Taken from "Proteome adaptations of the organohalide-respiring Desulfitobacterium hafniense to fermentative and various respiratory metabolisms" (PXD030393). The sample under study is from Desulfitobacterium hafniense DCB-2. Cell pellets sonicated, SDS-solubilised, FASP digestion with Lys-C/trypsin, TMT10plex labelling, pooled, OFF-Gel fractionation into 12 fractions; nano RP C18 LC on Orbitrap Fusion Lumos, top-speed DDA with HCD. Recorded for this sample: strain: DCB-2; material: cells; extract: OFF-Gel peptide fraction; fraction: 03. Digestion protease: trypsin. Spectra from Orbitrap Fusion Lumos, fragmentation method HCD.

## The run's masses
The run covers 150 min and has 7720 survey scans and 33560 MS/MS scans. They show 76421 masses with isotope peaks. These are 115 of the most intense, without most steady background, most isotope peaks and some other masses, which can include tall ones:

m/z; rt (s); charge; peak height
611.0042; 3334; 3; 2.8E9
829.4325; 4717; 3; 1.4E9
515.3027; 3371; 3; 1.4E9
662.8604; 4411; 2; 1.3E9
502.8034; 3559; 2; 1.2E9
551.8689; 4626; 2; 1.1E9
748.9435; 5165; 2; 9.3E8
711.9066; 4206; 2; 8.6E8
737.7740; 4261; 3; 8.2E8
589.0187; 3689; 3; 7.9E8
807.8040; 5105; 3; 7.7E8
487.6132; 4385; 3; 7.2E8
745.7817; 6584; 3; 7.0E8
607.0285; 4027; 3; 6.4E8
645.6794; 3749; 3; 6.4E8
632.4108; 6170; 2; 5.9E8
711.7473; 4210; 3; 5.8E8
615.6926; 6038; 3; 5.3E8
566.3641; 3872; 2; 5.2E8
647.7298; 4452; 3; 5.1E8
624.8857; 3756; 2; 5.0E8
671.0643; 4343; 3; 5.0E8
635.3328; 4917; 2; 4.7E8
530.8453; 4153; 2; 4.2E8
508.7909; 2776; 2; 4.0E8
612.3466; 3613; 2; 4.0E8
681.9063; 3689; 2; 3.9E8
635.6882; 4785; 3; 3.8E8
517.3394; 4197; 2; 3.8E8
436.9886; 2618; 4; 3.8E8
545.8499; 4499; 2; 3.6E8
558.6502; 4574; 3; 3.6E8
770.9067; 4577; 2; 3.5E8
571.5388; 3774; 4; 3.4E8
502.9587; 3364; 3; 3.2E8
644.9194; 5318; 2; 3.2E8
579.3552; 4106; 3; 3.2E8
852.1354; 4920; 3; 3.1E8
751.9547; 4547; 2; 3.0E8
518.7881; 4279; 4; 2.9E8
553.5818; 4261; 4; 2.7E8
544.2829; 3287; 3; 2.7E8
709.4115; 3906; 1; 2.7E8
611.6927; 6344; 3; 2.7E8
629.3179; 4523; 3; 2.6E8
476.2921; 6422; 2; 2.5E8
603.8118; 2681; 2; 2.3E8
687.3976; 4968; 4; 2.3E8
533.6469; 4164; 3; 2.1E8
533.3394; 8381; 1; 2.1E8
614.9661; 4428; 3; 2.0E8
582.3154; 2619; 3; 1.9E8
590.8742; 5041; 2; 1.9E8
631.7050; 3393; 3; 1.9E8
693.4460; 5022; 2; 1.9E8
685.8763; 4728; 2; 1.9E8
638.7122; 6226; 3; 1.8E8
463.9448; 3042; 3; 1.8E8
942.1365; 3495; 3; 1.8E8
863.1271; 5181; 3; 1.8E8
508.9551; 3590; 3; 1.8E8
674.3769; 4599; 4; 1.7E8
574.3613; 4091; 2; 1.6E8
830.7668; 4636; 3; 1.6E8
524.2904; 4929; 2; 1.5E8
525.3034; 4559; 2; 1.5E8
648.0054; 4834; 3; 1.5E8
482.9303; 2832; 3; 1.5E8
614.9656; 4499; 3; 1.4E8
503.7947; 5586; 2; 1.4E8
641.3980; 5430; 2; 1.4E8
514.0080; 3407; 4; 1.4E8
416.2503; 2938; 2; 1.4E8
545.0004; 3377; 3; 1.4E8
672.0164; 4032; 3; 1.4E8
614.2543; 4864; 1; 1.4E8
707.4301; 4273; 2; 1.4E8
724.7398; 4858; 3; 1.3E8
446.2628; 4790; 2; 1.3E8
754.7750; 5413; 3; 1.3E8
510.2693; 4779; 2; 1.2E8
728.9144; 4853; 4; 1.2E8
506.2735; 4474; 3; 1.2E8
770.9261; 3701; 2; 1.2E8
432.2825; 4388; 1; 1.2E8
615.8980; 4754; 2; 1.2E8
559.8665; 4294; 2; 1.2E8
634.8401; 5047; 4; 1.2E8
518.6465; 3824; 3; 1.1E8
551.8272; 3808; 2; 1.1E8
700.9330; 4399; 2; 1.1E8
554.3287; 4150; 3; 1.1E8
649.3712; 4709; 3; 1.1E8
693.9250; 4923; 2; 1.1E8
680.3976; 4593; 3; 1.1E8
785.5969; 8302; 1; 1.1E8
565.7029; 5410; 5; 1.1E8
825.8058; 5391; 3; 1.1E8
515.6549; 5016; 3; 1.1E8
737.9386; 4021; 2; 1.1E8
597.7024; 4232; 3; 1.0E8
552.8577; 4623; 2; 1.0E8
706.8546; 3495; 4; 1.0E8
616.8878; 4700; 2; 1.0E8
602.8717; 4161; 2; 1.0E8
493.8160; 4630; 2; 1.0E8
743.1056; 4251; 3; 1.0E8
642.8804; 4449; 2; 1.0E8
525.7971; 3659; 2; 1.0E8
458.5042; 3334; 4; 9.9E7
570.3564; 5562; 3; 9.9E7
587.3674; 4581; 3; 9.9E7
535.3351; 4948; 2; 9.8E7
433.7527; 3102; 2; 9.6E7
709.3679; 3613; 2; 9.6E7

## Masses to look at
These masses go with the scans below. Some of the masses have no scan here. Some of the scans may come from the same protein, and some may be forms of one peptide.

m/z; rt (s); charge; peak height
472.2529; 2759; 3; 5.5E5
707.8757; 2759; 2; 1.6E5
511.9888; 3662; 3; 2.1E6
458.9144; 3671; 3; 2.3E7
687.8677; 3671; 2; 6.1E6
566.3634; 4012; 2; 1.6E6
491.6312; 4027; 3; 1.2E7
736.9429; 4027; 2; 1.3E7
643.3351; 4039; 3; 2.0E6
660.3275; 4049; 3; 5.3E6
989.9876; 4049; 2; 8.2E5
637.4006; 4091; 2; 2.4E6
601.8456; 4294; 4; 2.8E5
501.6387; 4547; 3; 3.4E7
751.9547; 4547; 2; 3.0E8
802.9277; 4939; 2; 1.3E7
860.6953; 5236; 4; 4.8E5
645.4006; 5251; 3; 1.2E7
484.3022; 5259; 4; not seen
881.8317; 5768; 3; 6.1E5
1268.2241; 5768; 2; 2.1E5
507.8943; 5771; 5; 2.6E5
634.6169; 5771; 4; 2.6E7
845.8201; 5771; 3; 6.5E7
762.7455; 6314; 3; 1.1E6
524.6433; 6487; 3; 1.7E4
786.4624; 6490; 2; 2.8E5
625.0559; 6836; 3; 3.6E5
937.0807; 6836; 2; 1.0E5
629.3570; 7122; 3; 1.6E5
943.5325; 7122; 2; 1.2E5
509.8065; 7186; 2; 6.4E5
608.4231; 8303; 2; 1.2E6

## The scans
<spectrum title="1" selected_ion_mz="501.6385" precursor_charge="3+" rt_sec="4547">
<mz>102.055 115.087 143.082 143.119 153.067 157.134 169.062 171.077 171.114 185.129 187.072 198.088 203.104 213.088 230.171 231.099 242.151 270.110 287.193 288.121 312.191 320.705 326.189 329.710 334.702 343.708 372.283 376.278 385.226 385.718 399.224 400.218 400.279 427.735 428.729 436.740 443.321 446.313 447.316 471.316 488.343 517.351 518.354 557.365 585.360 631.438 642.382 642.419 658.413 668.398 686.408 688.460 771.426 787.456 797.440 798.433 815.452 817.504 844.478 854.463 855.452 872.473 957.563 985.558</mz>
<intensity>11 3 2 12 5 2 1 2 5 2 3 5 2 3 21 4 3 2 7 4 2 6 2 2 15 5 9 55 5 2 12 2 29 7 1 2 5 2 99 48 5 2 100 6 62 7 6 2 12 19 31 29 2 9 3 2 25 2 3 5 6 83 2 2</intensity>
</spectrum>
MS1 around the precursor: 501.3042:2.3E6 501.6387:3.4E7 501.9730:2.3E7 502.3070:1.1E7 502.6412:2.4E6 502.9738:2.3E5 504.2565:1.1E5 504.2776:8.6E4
Top hit: [+229.1629]-GLANTEGLAAK[+229.1629]
Confidence: firm, 99%
Other possibilities: nothing close
Source protein: Uncharacterized protein (Dhaf_3720, B8FRH6)
Assigned peaks:
376.28 y1 +K[+229.1629]
447.32 y2 +A
518.35 y3 +A
631.44 y4 +L
688.46 y5 +G
817.50 y6 +E
287.19 b1 +[+229.1629]-G
400.28 b2 +L
471.32 b3 +A
585.36 b4 +N
686.41 b5 +T
815.45 b6 +E
872.47 b7 +G
985.56 b8 +L
668.40 b5-H2O
797.44 b6-H2O
854.46 b7-H2O
855.45 b7-NH3
372.28 a2
443.32 a3
557.37 a4
658.41 a5
787.46 a6
844.48 a7
957.56 a8
115.09 AA-CO internal
143.08 AA internal
143.12 GL-CO internal
157.13 LA-CO internal
169.06 EG-H2O internal
171.11 GL internal
185.13 LA internal
187.07 EG internal
203.10 TE-CO internal
213.09 TE-H2O internal
231.10 TE internal
242.15 GLA internal
270.11 TEG-H2O internal
288.12 TEG internal
102.06 imm. E
230.17 tag ion

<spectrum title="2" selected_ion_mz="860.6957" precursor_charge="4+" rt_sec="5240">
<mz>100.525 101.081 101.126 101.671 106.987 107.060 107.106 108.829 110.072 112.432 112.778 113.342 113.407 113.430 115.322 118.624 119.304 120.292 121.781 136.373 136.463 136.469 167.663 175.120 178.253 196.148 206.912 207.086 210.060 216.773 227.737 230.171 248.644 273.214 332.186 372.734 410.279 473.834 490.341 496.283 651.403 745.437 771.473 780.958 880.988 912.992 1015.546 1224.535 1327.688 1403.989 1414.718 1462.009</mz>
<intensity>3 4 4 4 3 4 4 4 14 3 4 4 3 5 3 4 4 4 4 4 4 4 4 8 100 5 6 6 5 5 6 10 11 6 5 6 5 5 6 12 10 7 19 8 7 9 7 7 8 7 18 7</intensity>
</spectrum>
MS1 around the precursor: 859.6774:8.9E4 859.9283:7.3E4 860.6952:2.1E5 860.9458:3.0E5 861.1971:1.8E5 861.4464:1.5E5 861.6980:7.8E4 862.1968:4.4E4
Top hit: none found

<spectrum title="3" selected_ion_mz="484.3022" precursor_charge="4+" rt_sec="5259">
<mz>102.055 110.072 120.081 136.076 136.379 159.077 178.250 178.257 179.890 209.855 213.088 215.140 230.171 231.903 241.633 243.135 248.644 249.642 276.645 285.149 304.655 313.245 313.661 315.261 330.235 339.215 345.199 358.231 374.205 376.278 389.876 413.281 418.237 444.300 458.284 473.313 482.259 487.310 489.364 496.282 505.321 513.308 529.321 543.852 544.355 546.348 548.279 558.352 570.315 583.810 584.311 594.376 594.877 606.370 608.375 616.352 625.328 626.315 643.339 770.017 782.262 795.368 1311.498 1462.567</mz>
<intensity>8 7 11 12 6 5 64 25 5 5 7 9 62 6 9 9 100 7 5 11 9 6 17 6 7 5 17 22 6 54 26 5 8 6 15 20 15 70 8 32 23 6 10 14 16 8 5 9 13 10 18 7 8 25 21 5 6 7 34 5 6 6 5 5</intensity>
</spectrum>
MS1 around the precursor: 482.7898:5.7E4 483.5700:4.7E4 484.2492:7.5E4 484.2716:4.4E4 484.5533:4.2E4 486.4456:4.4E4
Top hit: [+229.1629]-IDASK[+229.1629]LELTEK[+229.1629]
Confidence: firm, 98%
Other possibilities: nothing close
Source protein: Small ribosomal subunit protein uS5 (rpsE, B8G1Y3)
Assigned peaks:
376.28 y1 +K[+229.1629]
505.32 y2 +E
606.37 y3 +T
458.28 b2 +[+229.1629]-ID
529.32 b3 +A
616.35 b4 +S
487.31 b5 2+ +K[+229.1629]
543.85 b6 2+ +L
608.38 b7 2+ +E
315.26 a1
102.06 imm. E
230.17 tag ion
544.36 b6 2+ 13C

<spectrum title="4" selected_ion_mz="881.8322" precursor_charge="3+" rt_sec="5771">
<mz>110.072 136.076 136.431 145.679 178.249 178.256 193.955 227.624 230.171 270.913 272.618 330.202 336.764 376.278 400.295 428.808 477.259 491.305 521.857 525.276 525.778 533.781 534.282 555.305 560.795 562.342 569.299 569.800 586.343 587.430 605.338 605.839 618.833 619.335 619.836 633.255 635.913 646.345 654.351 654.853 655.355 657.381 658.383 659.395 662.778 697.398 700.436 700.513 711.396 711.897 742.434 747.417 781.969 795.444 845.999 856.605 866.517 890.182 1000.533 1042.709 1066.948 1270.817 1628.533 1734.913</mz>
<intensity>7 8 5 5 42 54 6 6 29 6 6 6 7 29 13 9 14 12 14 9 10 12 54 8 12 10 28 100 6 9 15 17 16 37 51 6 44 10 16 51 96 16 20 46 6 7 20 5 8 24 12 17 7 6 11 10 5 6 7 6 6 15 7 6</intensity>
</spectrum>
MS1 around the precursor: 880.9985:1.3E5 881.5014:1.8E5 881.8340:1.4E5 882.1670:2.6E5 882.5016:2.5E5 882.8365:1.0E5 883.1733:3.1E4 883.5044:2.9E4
Top hit: [+229.1629]-K[+229.1629]IVGVSLDEYQFM[+15.9949]PADK[+229.1629]
Confidence: firm, 99%
Other possibilities: nothing close
Source protein: Uncharacterized protein (Dhaf_3720, B8FRH6)
Assigned peaks:
376.28 y1 +K[+229.1629]
491.31 y2 +D
562.34 y3 +A
659.40 y4 +P
330.20 y4 2+
477.26 y6 2+ +FM[+15.9949]
587.43 b1 +[+229.1629]-K[+229.1629]
700.51 b2 +I
400.30 b3 2+ +V
856.61 b4 +G
428.81 b4 2+
1042.71 b6 +VS
521.86 b6 2+
1270.82 b8 +LD
635.91 b8 2+
700.44 b9 2+ +E
781.97 b10 2+ +Y
846.00 b11 2+ +Q
742.43 y5-CH4SO
136.08 imm. Y
230.17 tag ion

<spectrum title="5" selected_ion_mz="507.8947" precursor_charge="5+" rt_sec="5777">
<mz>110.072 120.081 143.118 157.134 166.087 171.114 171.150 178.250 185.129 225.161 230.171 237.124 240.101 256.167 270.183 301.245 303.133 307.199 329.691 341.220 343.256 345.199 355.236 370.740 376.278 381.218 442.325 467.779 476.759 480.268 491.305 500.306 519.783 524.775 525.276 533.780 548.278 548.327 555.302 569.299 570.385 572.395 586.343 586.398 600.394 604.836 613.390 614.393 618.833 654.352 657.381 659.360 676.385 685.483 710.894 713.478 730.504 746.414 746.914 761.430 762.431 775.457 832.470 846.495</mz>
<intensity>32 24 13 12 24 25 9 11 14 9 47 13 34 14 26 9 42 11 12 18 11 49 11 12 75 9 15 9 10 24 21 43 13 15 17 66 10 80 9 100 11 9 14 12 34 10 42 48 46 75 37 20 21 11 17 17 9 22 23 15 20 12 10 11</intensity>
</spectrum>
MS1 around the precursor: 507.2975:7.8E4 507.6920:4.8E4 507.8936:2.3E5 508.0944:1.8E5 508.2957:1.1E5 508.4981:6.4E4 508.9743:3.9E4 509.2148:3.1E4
Top hit: [+229.1629]-VDAAAHGTNAVAIAVVAVQGDK[+229.1629]
Confidence: firm, 98%
Other possibilities: nothing close
Source protein: Uncharacterized protein (Dhaf_3720, B8FRH6)
Assigned peaks:
376.28 y1 +K[+229.1629]
491.31 y2 +D
548.33 y3 +G
676.39 y4 +Q
775.46 y5 +V
846.50 y6 +A
586.34 b4
657.38 b5 +A
476.76 b8 2+ +HGT
533.78 b9 2+ +N
569.30 b10 2+ +A
618.83 b11 2+ +V
654.35 b12 2+ +A
710.89 b13 2+ +I
746.41 b14 2+ +A
659.36 y4-NH3
329.69 y4-H2O 2+
524.78 b9-H2O 2+
301.25 a1
143.12 AV-CO internal
157.13 AI-CO internal
171.11 AV internal
185.13 AI internal
256.17 AIA internal
270.18 AVV internal
341.22 AVVA internal
355.24 AVAI internal
110.07 imm. H
230.17 tag ion
525.28 b9-H2O 2+ 13C
746.91 b14 2+ 13C

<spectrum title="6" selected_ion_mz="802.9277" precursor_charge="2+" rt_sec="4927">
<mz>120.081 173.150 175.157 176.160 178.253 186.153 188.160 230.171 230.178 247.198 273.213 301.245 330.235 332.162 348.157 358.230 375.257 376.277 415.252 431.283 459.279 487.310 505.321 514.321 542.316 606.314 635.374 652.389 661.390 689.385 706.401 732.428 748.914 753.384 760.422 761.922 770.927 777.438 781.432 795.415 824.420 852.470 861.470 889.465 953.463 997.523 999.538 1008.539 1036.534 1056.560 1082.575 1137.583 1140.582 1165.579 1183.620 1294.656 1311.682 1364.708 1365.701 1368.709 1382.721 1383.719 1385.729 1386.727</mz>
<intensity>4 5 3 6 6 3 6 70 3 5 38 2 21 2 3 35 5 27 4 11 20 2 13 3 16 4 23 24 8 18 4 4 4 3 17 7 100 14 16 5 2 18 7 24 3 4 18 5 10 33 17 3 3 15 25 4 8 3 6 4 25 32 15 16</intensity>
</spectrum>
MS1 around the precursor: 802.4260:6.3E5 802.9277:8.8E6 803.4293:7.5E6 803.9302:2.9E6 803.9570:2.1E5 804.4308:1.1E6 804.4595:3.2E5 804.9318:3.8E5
Top hit: [+229.1629]-QTM[+15.9949]FAEFEK[+229.1629]
Confidence: firm, 99%
Other possibilities: nothing close
Source protein: Oligopeptidase F (Dhaf_3050, B8G012)
Assigned peaks:
376.28 y1 +K[+229.1629]
505.32 y2 +E
652.39 y3 +F
781.43 y4 +E
852.47 y5 +A
999.54 y6 +F
358.23 b1 +[+229.1629]-Q
459.28 b2 +T
606.31 b3 +M[+15.9949]
753.38 b4 +F
824.42 b5 +A
953.46 b6 +E
487.31 y2-H2O
1082.58 y7-CH4SO
1183.62 y8-CH4SO
542.32 b3-CH4SO
689.39 b4-CH4SO
760.42 b5-CH4SO
889.47 b6-CH4SO
1036.53 b7-CH4SO
1165.58 b8-CH4SO
330.24 a1
431.28 a2
770.93 precursor-CH4SO 2+
348.16 FAE internal
120.08 imm. F
230.17 tag ion

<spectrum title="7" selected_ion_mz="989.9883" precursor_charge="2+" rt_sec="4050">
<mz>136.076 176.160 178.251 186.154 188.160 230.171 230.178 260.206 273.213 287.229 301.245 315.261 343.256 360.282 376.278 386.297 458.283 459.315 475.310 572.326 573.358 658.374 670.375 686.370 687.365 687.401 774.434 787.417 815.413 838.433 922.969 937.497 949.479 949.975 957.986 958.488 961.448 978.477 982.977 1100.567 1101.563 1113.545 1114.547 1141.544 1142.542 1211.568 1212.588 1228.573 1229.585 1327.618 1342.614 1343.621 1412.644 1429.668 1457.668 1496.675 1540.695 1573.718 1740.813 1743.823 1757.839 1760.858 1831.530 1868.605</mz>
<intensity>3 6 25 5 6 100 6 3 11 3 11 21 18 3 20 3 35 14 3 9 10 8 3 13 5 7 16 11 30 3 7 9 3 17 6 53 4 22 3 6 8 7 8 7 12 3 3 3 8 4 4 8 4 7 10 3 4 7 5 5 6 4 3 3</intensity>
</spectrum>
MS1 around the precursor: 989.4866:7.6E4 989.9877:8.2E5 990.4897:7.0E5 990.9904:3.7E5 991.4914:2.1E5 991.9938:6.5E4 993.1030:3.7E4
Top hit: [+229.1629]-IDNNEYYSNNM[+15.9949]K[+229.1629]
Confidence: firm, 99%
Other possibilities: nothing close
Source protein: Uncharacterized protein (Dhaf_3720, B8FRH6)
Assigned peaks:
376.28 y1 +K[+229.1629]
838.43 y5
343.26 b1 +[+229.1629]-I
458.28 b2 +D
572.33 b3 +N
686.37 b4 +N
815.41 b5 +E
978.48 b6 +Y
1141.54 b7 +Y
1228.57 b8 +S
1342.61 b9 +N
459.32 y2-CH4SO
573.36 y3-CH4SO
687.40 y4-CH4SO
774.43 y5-CH4SO
937.50 y6-CH4SO
1100.57 y7-CH4SO
961.45 b6-NH3
315.26 a1
658.37 a4
787.42 a5
1113.55 a7
957.99 precursor-CH4SO 2+
136.08 imm. Y
230.17 tag ion
1101.56 y7-CH4SO 13C
1114.55 a7 13C

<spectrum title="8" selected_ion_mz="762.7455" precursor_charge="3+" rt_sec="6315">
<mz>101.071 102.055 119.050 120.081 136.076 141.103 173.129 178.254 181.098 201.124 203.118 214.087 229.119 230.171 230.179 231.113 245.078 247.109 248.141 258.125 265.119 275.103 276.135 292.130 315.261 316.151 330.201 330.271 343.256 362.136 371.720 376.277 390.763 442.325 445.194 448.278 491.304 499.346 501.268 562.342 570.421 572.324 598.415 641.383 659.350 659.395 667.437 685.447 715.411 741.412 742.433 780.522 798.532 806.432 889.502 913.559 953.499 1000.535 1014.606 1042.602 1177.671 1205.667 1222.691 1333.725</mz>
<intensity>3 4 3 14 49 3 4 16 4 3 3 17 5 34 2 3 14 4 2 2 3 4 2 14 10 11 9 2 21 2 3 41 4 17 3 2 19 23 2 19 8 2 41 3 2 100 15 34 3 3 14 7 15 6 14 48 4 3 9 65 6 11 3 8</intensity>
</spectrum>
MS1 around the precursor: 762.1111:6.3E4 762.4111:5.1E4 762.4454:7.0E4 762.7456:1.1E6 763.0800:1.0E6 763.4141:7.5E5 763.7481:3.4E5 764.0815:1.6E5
Relative to scan 4, the neutral mass is about 357.26 Da lighter. Recurring here: that scan's y1, y2, y3, y4 and y4 2+. Moved by the same mass: that scan's b2 to 343.26 (b1 here), b4 to 499.35 (b3 here), b6 to 685.45 (b5 here), b8 to 913.56 (b7 here).
Top hit: [+229.1629]-IVGVSLDEYQFM[+15.9949]PADK[+229.1629]
Confidence: firm, 99%
Other possibilities: nothing close
Source protein: Uncharacterized protein (Dhaf_3720, B8FRH6)
Assigned peaks:
376.28 y1 +K[+229.1629]
491.30 y2 +D
562.34 y3 +A
659.40 y4 +P
330.20 y4 2+
806.43 y5 +M[+15.9949]
953.50 y6 +F
343.26 b1 +[+229.1629]-I
442.33 b2 +V
499.35 b3 +G
598.42 b4 +V
685.45 b5 +S
798.53 b6 +L
913.56 b7 +D
1042.60 b8 +E
1205.67 b9 +Y
1333.73 b10 +Q
641.38 y4-H2O
742.43 y5-CH4SO
889.50 y6-CH4SO
667.44 b5-H2O
780.52 b6-H2O
315.26 a1
570.42 a4
1014.61 a8
1177.67 a9
741.41 precursor-CH4SO 3+
173.13 SL-CO internal
201.12 SL internal
229.12 LD internal
245.08 DE internal
248.14 QF-CO internal
276.14 QF internal
292.13 YQ internal
316.15 SLD internal
445.19 SLDE internal
101.07 imm. Q
102.06 imm. E
120.08 imm. F
136.08 imm. Y
230.17 tag ion

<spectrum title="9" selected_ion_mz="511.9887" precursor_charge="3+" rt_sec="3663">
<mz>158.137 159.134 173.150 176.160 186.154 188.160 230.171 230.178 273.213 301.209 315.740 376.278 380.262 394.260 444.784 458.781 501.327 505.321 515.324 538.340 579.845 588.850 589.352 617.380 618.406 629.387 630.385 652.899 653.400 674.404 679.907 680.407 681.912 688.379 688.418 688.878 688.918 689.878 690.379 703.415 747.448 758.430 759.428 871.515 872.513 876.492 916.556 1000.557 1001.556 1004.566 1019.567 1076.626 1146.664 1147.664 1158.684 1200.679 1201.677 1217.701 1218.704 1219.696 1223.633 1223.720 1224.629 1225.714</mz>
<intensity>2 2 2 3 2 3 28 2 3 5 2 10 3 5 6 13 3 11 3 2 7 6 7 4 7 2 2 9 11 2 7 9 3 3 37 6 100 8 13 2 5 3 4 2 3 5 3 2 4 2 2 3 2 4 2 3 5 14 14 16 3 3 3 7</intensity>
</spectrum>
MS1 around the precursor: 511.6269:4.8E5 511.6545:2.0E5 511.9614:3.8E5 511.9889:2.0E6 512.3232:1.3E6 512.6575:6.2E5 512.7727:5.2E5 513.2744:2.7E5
Top hit: [+229.1629]-AK[+229.1629]EEIEK[+229.1629]
Confidence: firm, 99%
Other possibilities: nothing close
Source protein: ABC transporter related (Dhaf_1085, B8FZS1)
Assigned peaks:
376.28 y1 +K[+229.1629]
505.32 y2 +E
618.41 y3 +I
747.45 y4 +E
876.49 y5 +E
617.38 y6 2+ +K[+229.1629]
301.21 b1 +[+229.1629]-A
394.26 b3 2+ +K[+229.1629]E
916.56 b4 +E
458.78 b4 2+
515.32 b5 2+ +I
1158.68 b6 +E
579.85 b6 2+
273.21 a1
230.17 tag ion

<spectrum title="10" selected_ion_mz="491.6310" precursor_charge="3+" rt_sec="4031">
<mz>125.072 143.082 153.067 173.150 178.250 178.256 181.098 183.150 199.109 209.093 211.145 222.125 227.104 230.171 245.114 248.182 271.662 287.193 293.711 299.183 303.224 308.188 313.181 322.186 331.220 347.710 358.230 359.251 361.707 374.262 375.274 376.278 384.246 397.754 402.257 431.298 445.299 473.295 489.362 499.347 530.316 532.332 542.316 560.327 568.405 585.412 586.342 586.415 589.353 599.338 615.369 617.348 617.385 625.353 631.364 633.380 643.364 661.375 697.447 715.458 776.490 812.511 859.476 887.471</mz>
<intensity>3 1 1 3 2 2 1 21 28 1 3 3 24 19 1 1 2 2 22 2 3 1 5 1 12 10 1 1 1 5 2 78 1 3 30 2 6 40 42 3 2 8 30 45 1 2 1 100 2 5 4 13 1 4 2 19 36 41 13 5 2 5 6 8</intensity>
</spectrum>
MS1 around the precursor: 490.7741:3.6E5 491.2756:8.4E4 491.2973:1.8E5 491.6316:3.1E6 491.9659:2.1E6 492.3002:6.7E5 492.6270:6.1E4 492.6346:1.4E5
Top hit: [+229.1629]-TAASTPEPIK[+229.1629]
Confidence: firm, 99%
Other possibilities: nothing close
Source protein: Uncharacterized protein (Dhaf_3720, B8FRH6)
Assigned peaks:
376.28 y1 +K[+229.1629]
489.36 y2 +I
586.42 y3 +P
293.71 y3 2+
715.46 y4 +E
358.23 y4 2+
812.51 y5 +P
331.22 b1 +[+229.1629]-T
402.26 b2 +A
473.30 b3 +A
560.33 b4 +S
661.38 b5 +T
887.47 b7 +PE
359.25 y1-NH3
568.41 y3-H2O
697.45 y4-H2O
397.75 y5-H2O 2+
384.25 b2-H2O
542.32 b4-H2O
643.36 b5-H2O
303.22 a1
374.26 a2
445.30 a3
532.33 a4
633.38 a5
859.48 a7
143.08 AA internal
181.10 TP-H2O internal
183.15 PI-CO internal
199.11 TP internal
209.09 PE-H2O internal
211.15 PI internal
227.10 PE internal
230.17 tag ion

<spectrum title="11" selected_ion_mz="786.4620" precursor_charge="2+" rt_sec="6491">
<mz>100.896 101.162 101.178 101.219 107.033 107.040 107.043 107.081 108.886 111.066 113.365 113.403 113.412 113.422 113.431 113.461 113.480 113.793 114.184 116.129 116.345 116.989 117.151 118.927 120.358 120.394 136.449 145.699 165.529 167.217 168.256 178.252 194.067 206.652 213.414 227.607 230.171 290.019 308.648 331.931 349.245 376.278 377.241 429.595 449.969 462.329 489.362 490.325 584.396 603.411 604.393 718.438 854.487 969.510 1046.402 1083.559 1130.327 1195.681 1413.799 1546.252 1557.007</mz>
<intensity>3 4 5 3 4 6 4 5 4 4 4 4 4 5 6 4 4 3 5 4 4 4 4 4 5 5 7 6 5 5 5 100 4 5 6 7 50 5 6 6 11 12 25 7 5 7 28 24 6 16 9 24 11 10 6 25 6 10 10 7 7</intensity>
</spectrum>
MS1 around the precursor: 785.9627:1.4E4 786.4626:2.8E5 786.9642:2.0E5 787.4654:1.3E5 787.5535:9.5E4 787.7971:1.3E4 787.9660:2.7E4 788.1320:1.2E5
Top hit: [+229.1629]-FLLDSYDIK[+229.1629]
Confidence: firm, 99%
Other possibilities: nothing close
Source protein: Ni/Fe-hydrogenase, b-type cytochrome subunit (Dhaf_2741, B8FWF5)
Assigned peaks:
376.28 y1 +K[+229.1629]
489.36 y2 +I
604.39 y3 +D
854.49 y5 +SY
969.51 y6 +D
1195.68 y8 +LL
377.24 b1 +[+229.1629]-F
490.33 b2 +L
603.41 b3 +L
718.44 b4 +D
1083.56 b7 +SYD
349.25 a1
462.33 a2
230.17 tag ion

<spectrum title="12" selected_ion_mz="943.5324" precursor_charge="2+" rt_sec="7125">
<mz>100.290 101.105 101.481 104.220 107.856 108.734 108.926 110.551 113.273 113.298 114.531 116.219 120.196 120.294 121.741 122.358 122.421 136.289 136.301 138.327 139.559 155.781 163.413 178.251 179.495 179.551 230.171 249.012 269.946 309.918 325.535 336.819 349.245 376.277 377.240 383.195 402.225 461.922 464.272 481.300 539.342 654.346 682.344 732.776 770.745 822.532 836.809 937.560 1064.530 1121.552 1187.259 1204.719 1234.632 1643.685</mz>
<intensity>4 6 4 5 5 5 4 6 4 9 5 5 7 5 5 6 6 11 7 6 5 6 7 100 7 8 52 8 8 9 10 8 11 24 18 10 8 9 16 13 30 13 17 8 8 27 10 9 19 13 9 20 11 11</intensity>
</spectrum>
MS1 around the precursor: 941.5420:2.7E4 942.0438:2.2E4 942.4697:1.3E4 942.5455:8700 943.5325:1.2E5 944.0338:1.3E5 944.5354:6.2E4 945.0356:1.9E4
Top hit: [+229.1629]-FSW[+31.9898]PGLDGLIYK[+229.1629]
Confidence: good, 90%
Other possibilities: nothing close
Source protein: L-lactate permease (Dhaf_3406, B8FPJ2)
Assigned peaks:
376.28 y1 +K[+229.1629]
539.34 y2 +Y
822.53 y5 +GLI
937.56 y6 +D
1204.72 y9 +PGL
377.24 b1 +[+229.1629]-F
464.27 b2 +S
682.34 b3 +W[+31.9898]
1064.53 b7
1121.55 b8 +G
1234.63 b9 +L
349.25 a1
654.35 a3
383.20 PGLD internal
230.17 tag ion

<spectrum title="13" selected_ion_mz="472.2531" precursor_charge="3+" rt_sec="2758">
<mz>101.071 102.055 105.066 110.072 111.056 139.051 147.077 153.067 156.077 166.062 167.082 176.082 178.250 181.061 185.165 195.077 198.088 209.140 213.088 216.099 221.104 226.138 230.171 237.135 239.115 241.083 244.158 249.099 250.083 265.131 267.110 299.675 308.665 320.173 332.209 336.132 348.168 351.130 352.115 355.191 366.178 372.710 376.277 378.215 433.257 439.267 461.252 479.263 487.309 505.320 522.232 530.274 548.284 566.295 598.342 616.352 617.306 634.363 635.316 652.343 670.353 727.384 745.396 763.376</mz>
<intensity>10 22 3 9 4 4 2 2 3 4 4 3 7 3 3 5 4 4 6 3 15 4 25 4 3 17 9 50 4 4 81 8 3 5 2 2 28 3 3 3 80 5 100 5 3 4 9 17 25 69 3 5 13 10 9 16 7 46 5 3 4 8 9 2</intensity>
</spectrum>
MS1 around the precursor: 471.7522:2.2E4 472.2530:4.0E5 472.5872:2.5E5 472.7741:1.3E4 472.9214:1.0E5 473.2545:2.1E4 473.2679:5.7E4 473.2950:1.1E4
Top hit: EHVLSSQEEK[+229.1629]
Confidence: firm, 99%
Other possibilities: nothing close
Source protein: Oligopeptidase F (Dhaf_3050, B8G012)
Assigned peaks:
376.28 y1 +K[+229.1629]
505.32 y2 +E
634.36 y3 +E
267.11 b2 +EH
366.18 b3 +V
479.26 b4 +L
566.30 b5 +S
487.31 y2-H2O
244.16 y2-H2O 2+
616.35 y3-H2O
745.40 y4-NH3
372.71 y4-H2O 2+
249.10 b2-H2O
348.17 b3-H2O
461.25 b4-H2O
548.28 b5-H2O
635.32 b6-H2O
763.38 b7-H2O
102.06 a1
239.12 a2
198.09 SQ-H2O internal
209.14 HV-CO internal
216.10 SQ internal
237.14 HV internal
101.07 imm. Q
110.07 imm. H
230.17 tag ion

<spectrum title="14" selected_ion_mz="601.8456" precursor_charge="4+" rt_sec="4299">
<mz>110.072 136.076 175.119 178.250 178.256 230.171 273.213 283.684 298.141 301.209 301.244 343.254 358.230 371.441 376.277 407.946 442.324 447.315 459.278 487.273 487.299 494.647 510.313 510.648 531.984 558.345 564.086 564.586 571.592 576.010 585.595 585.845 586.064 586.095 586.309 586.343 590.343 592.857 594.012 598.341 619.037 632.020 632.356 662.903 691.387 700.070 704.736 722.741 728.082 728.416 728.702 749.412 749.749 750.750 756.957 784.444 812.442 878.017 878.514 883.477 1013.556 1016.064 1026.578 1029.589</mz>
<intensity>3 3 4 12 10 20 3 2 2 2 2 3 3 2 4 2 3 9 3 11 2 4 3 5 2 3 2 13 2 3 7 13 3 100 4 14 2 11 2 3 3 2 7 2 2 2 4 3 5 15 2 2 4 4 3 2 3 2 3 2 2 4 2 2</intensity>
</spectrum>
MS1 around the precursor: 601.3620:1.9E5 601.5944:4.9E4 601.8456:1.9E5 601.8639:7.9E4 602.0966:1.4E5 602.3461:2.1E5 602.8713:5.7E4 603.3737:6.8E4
Top hit: [+229.1629]-AGEVPEAIRK[+229.1629]GM[+15.9949]EDAK[+229.1629]
Confidence: good, 90%
Other possibilities: nothing close
Source protein: Small ribosomal subunit protein uS5 (rpsE, B8G1Y3)
Assigned peaks:
376.28 y1 +K[+229.1629]
447.32 y2 +A
691.39 y4 +ED
301.21 b1 +[+229.1629]-A
358.23 b2 +G
487.27 b3 +E
586.34 b4 +V
812.44 b6 +PE
883.48 b7 +A
273.21 a1
459.28 a3
558.35 a4
784.44 a6
585.85 precursor-CH4SO 4+
230.17 tag ion

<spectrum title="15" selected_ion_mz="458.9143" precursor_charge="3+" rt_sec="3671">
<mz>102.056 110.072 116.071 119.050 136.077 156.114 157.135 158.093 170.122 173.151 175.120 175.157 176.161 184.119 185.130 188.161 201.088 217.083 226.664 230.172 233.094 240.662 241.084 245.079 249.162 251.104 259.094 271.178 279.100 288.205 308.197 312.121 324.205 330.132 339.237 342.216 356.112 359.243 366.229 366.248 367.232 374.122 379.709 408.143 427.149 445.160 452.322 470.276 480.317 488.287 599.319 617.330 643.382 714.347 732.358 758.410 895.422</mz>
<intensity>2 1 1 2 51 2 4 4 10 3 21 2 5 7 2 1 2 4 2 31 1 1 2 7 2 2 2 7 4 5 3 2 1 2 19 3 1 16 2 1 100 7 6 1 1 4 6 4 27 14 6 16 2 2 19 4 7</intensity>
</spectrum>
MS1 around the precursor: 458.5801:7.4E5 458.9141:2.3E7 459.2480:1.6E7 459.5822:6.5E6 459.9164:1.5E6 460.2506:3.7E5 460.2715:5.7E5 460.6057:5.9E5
Top hit: [+229.1629]-HIYDEEAIR
Confidence: firm, 99%
Other possibilities: nothing close
Source protein: Diaminopimelate decarboxylase (lysA, B8G0D4)
Assigned peaks:
175.12 y1 +R
288.21 y2 +I
359.24 y3 +A
488.29 y4 +E
617.33 y5 +E
732.36 y6 +D
895.42 y7 +Y
367.23 b1 +[+229.1629]-H
184.12 b1 2+
480.32 b2 +I
240.66 b2 2+
643.38 b3 +Y
758.41 b4 +D
379.71 b4 2+
158.09 y1-NH3
271.18 y2-NH3
342.22 y3-NH3
470.28 y4-H2O
599.32 y5-H2O
714.35 y6-H2O
339.24 a1
452.32 a2
157.14 AI-CO internal
185.13 AI internal
201.09 EA internal
217.08 DE-CO internal
241.08 EE-H2O internal
245.08 DE internal
251.10 YD-CO internal
259.09 EE internal
279.10 YD internal
312.12 EEA-H2O internal
330.13 EEA internal
356.11 DEE-H2O internal
374.12 DEE internal
408.14 YDE internal
445.16 DEEA internal
102.06 imm. E
110.07 imm. H
136.08 imm. Y
230.17 tag ion

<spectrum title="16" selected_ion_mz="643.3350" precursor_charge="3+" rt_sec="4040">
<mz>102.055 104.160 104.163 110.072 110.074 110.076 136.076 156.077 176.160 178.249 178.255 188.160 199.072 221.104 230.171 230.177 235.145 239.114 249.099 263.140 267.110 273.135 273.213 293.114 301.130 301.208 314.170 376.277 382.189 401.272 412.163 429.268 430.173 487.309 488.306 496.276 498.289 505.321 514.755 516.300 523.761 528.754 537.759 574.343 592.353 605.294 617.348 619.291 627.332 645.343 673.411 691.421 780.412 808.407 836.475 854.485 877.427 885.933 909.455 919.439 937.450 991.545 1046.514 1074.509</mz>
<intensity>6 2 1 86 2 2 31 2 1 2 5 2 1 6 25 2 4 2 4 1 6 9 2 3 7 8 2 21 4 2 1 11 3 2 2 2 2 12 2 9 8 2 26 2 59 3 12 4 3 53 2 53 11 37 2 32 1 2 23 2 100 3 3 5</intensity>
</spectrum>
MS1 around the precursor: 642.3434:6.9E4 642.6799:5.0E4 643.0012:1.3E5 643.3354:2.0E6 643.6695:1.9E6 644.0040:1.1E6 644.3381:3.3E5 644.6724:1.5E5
Top hit: [+229.1629]-AQSEYEHYVSEK[+229.1629]
Confidence: firm, 99%
Other possibilities: nothing close
Source protein: ABC transporter related (Dhaf_1085, B8FZS1)
Assigned peaks:
376.28 y1 +K[+229.1629]
505.32 y2 +E
592.35 y3 +S
691.42 y4 +V
854.49 y5 +Y
991.55 y6 +H
496.28 y6 2+
301.21 b1 +[+229.1629]-A
429.27 b2 +Q
516.30 b3 +S
645.34 b4 +E
808.41 b5 +Y
937.45 b6 +E
1074.51 b7 +H
537.76 b7 2+
619.29 b8 2+ +Y
487.31 y2-H2O
574.34 y3-H2O
673.41 y4-H2O
836.48 y5-H2O
498.29 b3-H2O
627.33 b4-H2O
919.44 b6-H2O
528.75 b7-H2O 2+
273.21 a1
401.27 a2
488.31 a3
617.35 a4
780.41 a5
909.46 a6
1046.51 a7
235.15 YV-CO internal
239.11 EH-CO internal
249.10 EH-H2O internal
263.14 YV internal
267.11 EH internal
273.14 HY-CO internal
293.11 EY internal
301.13 HY internal
412.16 YEH-H2O internal
430.17 YEH internal
102.06 imm. E
110.07 imm. H
136.08 imm. Y
230.17 tag ion

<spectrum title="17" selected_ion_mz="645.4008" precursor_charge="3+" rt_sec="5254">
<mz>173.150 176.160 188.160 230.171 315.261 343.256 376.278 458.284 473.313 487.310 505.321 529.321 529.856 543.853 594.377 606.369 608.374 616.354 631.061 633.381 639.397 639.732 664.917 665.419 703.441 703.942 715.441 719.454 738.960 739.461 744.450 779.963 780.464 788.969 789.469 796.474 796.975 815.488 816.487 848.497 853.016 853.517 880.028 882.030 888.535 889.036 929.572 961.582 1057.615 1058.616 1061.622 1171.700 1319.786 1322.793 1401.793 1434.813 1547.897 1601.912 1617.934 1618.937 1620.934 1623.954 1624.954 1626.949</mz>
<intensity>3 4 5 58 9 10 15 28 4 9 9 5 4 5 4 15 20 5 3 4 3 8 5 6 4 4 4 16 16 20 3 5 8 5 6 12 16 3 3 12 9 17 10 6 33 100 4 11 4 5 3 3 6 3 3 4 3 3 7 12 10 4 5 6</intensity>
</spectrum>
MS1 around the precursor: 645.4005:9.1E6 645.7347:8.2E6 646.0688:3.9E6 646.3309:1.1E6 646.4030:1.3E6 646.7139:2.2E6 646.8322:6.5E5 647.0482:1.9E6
The same neutral mass as scan 3, in a different charge state and at about the same time. Shared peaks include scan 3's b3, b4, b5 2+, b6 2+, b7 2+, y1, y2 and y3.
Top hit: [+229.1629]-IDASK[+229.1629]LELTEK[+229.1629]
Confidence: firm, 99%
Other possibilities: nothing close
Source protein: Small ribosomal subunit protein uS5 (rpsE, B8G1Y3)
Assigned peaks:
376.28 y1 +K[+229.1629]
505.32 y2 +E
606.37 y3 +T
719.45 y4 +L
848.50 y5 +E
961.58 y6 +L
703.44 y8 2+ +SK[+229.1629]
738.96 y9 2+ +A
796.47 y10 2+ +D
343.26 b1 +[+229.1629]-I
458.28 b2 +D
529.32 b3 +A
616.35 b4 +S
487.31 b5 2+ +K[+229.1629]
543.85 b6 2+ +L
608.37 b7 2+ +E
664.92 b8 2+ +L
715.44 b9 2+ +T
779.96 b10 2+ +E
315.26 a1
639.40 precursor-H2O 3+
639.73 precursor-NH3 3+
230.17 tag ion
665.42 b8 2+ 13C
703.94 y8 2+ 13C
739.46 y9 2+ 13C
780.46 b10 2+ 13C
796.98 y10 2+ 13C

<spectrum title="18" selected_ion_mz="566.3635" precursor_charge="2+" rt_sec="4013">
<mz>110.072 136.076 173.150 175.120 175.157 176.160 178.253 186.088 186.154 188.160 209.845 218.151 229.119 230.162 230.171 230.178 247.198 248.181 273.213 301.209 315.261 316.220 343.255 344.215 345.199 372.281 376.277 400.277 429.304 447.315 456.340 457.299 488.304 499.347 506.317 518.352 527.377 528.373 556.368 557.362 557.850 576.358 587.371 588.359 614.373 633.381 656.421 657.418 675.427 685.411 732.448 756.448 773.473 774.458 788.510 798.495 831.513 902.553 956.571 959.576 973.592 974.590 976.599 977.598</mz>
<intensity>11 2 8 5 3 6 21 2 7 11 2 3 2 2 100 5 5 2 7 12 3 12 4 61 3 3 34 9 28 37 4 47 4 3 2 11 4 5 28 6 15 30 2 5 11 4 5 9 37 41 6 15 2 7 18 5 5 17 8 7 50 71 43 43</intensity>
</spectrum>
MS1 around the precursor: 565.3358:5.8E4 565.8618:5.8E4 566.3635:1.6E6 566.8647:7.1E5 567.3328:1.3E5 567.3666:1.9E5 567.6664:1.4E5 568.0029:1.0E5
Top hit: [+229.1629]-AVVDAAK[+229.1629]
Confidence: firm, 99%
Other possibilities: nothing close
Source protein: Uncharacterized protein (Dhaf_3720, B8FRH6)
Assigned peaks:
376.28 y1 +K[+229.1629]
447.32 y2 +A
518.35 y3 +A
633.38 y4 +D
732.45 y5 +V
831.51 y6 +V
301.21 b1 +[+229.1629]-A
400.28 b2 +V
499.35 b3 +V
614.37 b4 +D
685.41 b5 +A
756.45 b6 +A
429.30 y2-H2O
273.21 a1
372.28 a2
657.42 a5
557.36 precursor-H2O 2+
557.85 precursor-NH3 2+
230.17 tag ion

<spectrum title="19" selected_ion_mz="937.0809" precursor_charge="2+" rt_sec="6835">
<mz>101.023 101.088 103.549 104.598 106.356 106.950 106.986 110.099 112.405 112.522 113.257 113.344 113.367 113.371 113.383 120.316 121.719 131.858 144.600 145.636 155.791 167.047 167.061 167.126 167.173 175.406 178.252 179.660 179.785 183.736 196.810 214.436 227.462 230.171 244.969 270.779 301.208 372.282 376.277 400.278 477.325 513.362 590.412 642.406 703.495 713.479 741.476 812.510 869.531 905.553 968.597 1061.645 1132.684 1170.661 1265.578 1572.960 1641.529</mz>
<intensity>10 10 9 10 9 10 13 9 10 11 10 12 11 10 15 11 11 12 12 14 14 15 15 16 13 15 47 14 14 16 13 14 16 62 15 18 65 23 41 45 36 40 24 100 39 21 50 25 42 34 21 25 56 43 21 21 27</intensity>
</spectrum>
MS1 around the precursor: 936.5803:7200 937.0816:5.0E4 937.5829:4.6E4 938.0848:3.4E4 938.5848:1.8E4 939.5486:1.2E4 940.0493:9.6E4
Top hit: [+229.1629]-AVLEVAGVSDILTK[+229.1629]
Confidence: firm, 99%
Other possibilities: nothing close
Source protein: Small ribosomal subunit protein uS5 (rpsE, B8G1Y3)
Assigned peaks:
376.28 y1 +K[+229.1629]
477.33 y2 +T
590.41 y3 +L
703.50 y4 +I
905.55 y6 +SD
1061.65 y8 +GV
1132.68 y9 +A
1572.96 y13
301.21 b1 +[+229.1629]-A
400.28 b2 +V
513.36 b3 +L
642.41 b4 +E
741.48 b5 +V
812.51 b6 +A
869.53 b7 +G
968.60 b8 +V
1170.66 b10 +SD
372.28 a2
713.48 a5
230.17 tag ion

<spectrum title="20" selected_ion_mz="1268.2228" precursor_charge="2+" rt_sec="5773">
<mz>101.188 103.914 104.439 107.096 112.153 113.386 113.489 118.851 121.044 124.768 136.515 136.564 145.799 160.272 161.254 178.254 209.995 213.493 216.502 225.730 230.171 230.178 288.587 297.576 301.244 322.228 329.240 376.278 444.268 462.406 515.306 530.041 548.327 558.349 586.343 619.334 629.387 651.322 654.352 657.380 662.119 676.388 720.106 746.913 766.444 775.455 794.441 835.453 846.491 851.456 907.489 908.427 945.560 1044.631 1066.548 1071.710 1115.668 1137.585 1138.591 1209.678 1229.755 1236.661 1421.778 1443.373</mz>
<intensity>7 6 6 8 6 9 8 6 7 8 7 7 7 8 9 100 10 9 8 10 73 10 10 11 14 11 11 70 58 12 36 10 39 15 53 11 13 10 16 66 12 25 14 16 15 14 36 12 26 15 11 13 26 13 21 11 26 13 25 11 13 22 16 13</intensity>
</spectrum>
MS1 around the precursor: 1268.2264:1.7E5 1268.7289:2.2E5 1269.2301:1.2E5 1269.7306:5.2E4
The same neutral mass as scan 5, at another charge and at about the same time. Recurring here: that scan's b4, b5, b12 2+, y1, y3, y4, y5 and y6.
Top hit: [+229.1629]-VDAAAHGTNAVAIAVVAVQGDK[+229.1629]
Confidence: firm, 99%
Other possibilities: nothing close
Source protein: Uncharacterized protein (Dhaf_3720, B8FRH6)
Assigned peaks:
376.28 y1 +K[+229.1629]
548.33 y3 +GD
676.39 y4 +Q
775.46 y5 +V
846.49 y6 +A
945.56 y7 +V
1044.63 y8 +V
1115.67 y9 +A
329.24 b1 +[+229.1629]-V
444.27 b2 +D
515.31 b3 +A
586.34 b4 +A
657.38 b5 +A
794.44 b6 +H
851.46 b7 +G
1066.55 b9 +TN
1137.59 b10 +A
1236.66 b11 +V
654.35 b12 2+ +A
301.24 a1
558.35 a4
629.39 a5
766.44 a6
230.17 tag ion

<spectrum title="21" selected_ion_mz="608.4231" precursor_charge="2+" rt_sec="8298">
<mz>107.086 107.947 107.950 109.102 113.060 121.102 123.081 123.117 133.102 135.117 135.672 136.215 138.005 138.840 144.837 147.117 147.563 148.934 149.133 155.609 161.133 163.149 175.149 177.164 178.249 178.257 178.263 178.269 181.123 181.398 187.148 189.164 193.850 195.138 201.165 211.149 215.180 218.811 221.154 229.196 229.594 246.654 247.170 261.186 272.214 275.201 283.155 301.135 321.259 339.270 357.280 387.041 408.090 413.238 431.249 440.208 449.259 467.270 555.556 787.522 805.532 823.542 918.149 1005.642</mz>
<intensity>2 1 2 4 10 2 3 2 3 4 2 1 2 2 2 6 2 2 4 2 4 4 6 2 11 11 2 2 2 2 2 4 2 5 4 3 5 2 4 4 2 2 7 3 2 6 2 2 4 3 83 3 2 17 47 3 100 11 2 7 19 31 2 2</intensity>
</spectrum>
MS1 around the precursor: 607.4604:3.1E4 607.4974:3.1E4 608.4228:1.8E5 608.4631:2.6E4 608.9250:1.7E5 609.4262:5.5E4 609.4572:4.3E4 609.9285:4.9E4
Top hit: not identified

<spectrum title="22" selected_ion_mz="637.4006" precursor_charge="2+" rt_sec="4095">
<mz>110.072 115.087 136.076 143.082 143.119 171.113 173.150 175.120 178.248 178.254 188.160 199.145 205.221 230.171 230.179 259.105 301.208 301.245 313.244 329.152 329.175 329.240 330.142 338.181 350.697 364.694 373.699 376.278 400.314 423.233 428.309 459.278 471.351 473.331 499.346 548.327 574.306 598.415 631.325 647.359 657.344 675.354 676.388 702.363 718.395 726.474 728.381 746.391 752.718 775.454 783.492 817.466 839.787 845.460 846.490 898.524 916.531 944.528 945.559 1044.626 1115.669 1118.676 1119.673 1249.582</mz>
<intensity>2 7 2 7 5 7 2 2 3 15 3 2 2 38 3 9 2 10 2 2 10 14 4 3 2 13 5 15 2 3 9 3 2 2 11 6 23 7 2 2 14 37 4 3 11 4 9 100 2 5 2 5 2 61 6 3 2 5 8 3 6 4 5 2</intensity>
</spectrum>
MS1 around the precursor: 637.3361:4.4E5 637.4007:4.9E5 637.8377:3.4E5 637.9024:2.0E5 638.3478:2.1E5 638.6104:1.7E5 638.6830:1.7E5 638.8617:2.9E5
Relative to scan 20, this peptide measures about 1261.64 Da lighter. Shared peaks include that scan's b1, y1, y3, y4, y5, y6 and y7.
Top hit: [+229.1629]-VVAVQGDK[+229.1629]
Confidence: firm, 99%
Other possibilities: nothing close
Source protein: Uncharacterized protein (Dhaf_3720, B8FRH6)
Assigned peaks:
376.28 y1 +K[+229.1629]
548.33 y3 +GD
676.39 y4 +Q
775.45 y5 +V
846.49 y6 +A
945.56 y7 +V
329.24 b1 +[+229.1629]-V
428.31 b2 +V
499.35 b3 +A
598.42 b4 +V
726.47 b5 +Q
783.49 b6 +G
898.52 b7 +D
301.25 a1
400.31 a2
471.35 a3
230.17 tag ion

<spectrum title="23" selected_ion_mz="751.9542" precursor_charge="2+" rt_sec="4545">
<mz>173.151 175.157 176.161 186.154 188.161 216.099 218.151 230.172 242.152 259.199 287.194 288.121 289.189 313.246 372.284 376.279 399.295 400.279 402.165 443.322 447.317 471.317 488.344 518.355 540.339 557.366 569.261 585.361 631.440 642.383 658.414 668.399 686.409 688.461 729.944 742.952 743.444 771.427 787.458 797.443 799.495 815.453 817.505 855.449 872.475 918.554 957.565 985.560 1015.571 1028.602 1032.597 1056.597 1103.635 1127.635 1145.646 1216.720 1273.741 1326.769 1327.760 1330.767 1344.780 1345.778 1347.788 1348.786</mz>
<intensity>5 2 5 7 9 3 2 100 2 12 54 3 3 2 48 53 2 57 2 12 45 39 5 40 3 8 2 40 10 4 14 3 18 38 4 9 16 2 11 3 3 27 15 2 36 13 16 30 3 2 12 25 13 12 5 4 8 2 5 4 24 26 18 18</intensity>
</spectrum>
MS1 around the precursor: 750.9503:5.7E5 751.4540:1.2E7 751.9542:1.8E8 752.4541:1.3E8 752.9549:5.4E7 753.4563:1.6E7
Same neutral mass as scan 1, in a different charge state and at about the same time. Recurring here: that scan's b7, b8, y1, y2, y3, y4, y5 and y6.
Top hit: [+229.1629]-GLANTEGLAAK[+229.1629]
Confidence: firm, 99%
Other possibilities: nothing close
Source protein: Uncharacterized protein (Dhaf_3720, B8FRH6)
Assigned peaks:
376.28 y1 +K[+229.1629]
447.32 y2 +A
518.36 y3 +A
631.44 y4 +L
688.46 y5 +G
817.51 y6 +E
918.55 y7 +T
1032.60 y8 +N
1103.64 y9 +A
1216.72 y10 +L
287.19 b1 +[+229.1629]-G
400.28 b2 +L
471.32 b3 +A
585.36 b4 +N
686.41 b5 +T
815.45 b6 +E
872.48 b7 +G
985.56 b8 +L
1056.60 b9 +A
1127.64 b10 +A
799.50 y6-H2O
1015.57 y8-NH3
668.40 b5-H2O
797.44 b6-H2O
855.45 b7-NH3
259.20 a1
372.28 a2
443.32 a3
557.37 a4
658.41 a5
787.46 a6
957.57 a8
1028.60 a9
742.95 precursor-H2O 2+
743.44 precursor-NH3 2+
216.10 NT internal
242.15 GLA internal
288.12 TEG internal
402.17 NTEG internal
230.17 tag ion

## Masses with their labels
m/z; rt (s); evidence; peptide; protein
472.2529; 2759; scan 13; EHVLSSQEEK[+229.1629]; Oligopeptidase F (B8G012)
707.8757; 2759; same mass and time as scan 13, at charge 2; EHVLSSQEEK[+229.1629]; Oligopeptidase F (B8G012)
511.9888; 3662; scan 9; [+229.1629]-AK[+229.1629]EEIEK[+229.1629]; ABC transporter related (B8FZS1)
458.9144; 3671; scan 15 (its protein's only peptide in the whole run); [+229.1629]-HIYDEEAIR; lysA (rests on one peptide)
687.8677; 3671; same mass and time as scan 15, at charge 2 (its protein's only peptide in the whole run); [+229.1629]-HIYDEEAIR; lysA (rests on one peptide)
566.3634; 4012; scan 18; [+229.1629]-AVVDAAK[+229.1629]; Uncharacterized protein (B8FRH6)
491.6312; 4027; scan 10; [+229.1629]-TAASTPEPIK[+229.1629]; Uncharacterized protein (B8FRH6)
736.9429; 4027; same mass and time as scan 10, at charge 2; [+229.1629]-TAASTPEPIK[+229.1629]; Uncharacterized protein (B8FRH6)
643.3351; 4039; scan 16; [+229.1629]-AQSEYEHYVSEK[+229.1629]; ABC transporter related (B8FZS1)
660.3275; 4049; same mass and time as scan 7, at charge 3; [+229.1629]-IDNNEYYSNNM[+15.9949]K[+229.1629]; Uncharacterized protein (B8FRH6)
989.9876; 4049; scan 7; [+229.1629]-IDNNEYYSNNM[+15.9949]K[+229.1629]; Uncharacterized protein (B8FRH6)
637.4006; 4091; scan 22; [+229.1629]-VVAVQGDK[+229.1629]; Uncharacterized protein (B8FRH6)
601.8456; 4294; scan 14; [+229.1629]-AGEVPEAIRK[+229.1629]GM[+15.9949]EDAK[+229.1629]; rpsE
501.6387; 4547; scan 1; [+229.1629]-GLANTEGLAAK[+229.1629]; Uncharacterized protein (B8FRH6)
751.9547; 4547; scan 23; [+229.1629]-GLANTEGLAAK[+229.1629]; Uncharacterized protein (B8FRH6)
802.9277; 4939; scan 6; [+229.1629]-QTM[+15.9949]FAEFEK[+229.1629]; Oligopeptidase F (B8G012)
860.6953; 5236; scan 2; unknown; -
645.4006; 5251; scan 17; [+229.1629]-IDASK[+229.1629]LELTEK[+229.1629]; rpsE
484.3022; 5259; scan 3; [+229.1629]-IDASK[+229.1629]LELTEK[+229.1629]; rpsE
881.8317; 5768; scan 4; [+229.1629]-K[+229.1629]IVGVSLDEYQFM[+15.9949]PADK[+229.1629]; Uncharacterized protein (B8FRH6)
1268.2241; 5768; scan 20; [+229.1629]-VDAAAHGTNAVAIAVVAVQGDK[+229.1629]; Uncharacterized protein (B8FRH6)
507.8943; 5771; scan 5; [+229.1629]-VDAAAHGTNAVAIAVVAVQGDK[+229.1629]; Uncharacterized protein (B8FRH6)
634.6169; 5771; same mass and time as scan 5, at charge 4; [+229.1629]-VDAAAHGTNAVAIAVVAVQGDK[+229.1629]; Uncharacterized protein (B8FRH6)
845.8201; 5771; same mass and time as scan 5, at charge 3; [+229.1629]-VDAAAHGTNAVAIAVVAVQGDK[+229.1629]; Uncharacterized protein (B8FRH6)
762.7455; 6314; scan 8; [+229.1629]-IVGVSLDEYQFM[+15.9949]PADK[+229.1629]; Uncharacterized protein (B8FRH6)
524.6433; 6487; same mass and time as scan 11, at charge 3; [+229.1629]-FLLDSYDIK[+229.1629]; Ni/Fe-hydrogenase, b-type cytochrome subunit (B8FWF5)
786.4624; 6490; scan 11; [+229.1629]-FLLDSYDIK[+229.1629]; Ni/Fe-hydrogenase, b-type cytochrome subunit (B8FWF5)
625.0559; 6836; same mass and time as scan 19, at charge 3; [+229.1629]-AVLEVAGVSDILTK[+229.1629]; rpsE
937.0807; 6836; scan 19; [+229.1629]-AVLEVAGVSDILTK[+229.1629]; rpsE
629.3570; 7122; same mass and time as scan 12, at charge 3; [+229.1629]-FSW[+31.9898]PGLDGLIYK[+229.1629]; L-lactate permease (B8FPJ2)
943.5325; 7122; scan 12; [+229.1629]-FSW[+31.9898]PGLDGLIYK[+229.1629]; L-lactate permease (B8FPJ2)
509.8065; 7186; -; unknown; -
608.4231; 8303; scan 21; unknown; -

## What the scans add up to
- Scans 1, 4, 5, 7, 8, 10, 18, 20, 22 and 23: 8 peptides of Uncharacterized protein (Dhaf_3720, B8FRH6). These scans cover residues 28-37, 41-78, 81-91, 104-115 and 174-180 of its 183 residues.
- Scans 3, 14, 17 and 19: 3 peptides of Small ribosomal subunit protein uS5 (rpsE, B8G1Y3). These scans cover residues 4-14, 53-68 and 113-126 of its 166 residues.
- Scans 6 and 13: 2 peptides of Oligopeptidase F (Dhaf_3050, B8G012). These scans cover residues 150-159 and 461-469 of its 599 residues.
- Scans 9 and 16: 2 peptides of ABC transporter related (Dhaf_1085, B8FZS1). These scans cover residues 177-188 and 480-486 of its 534 residues.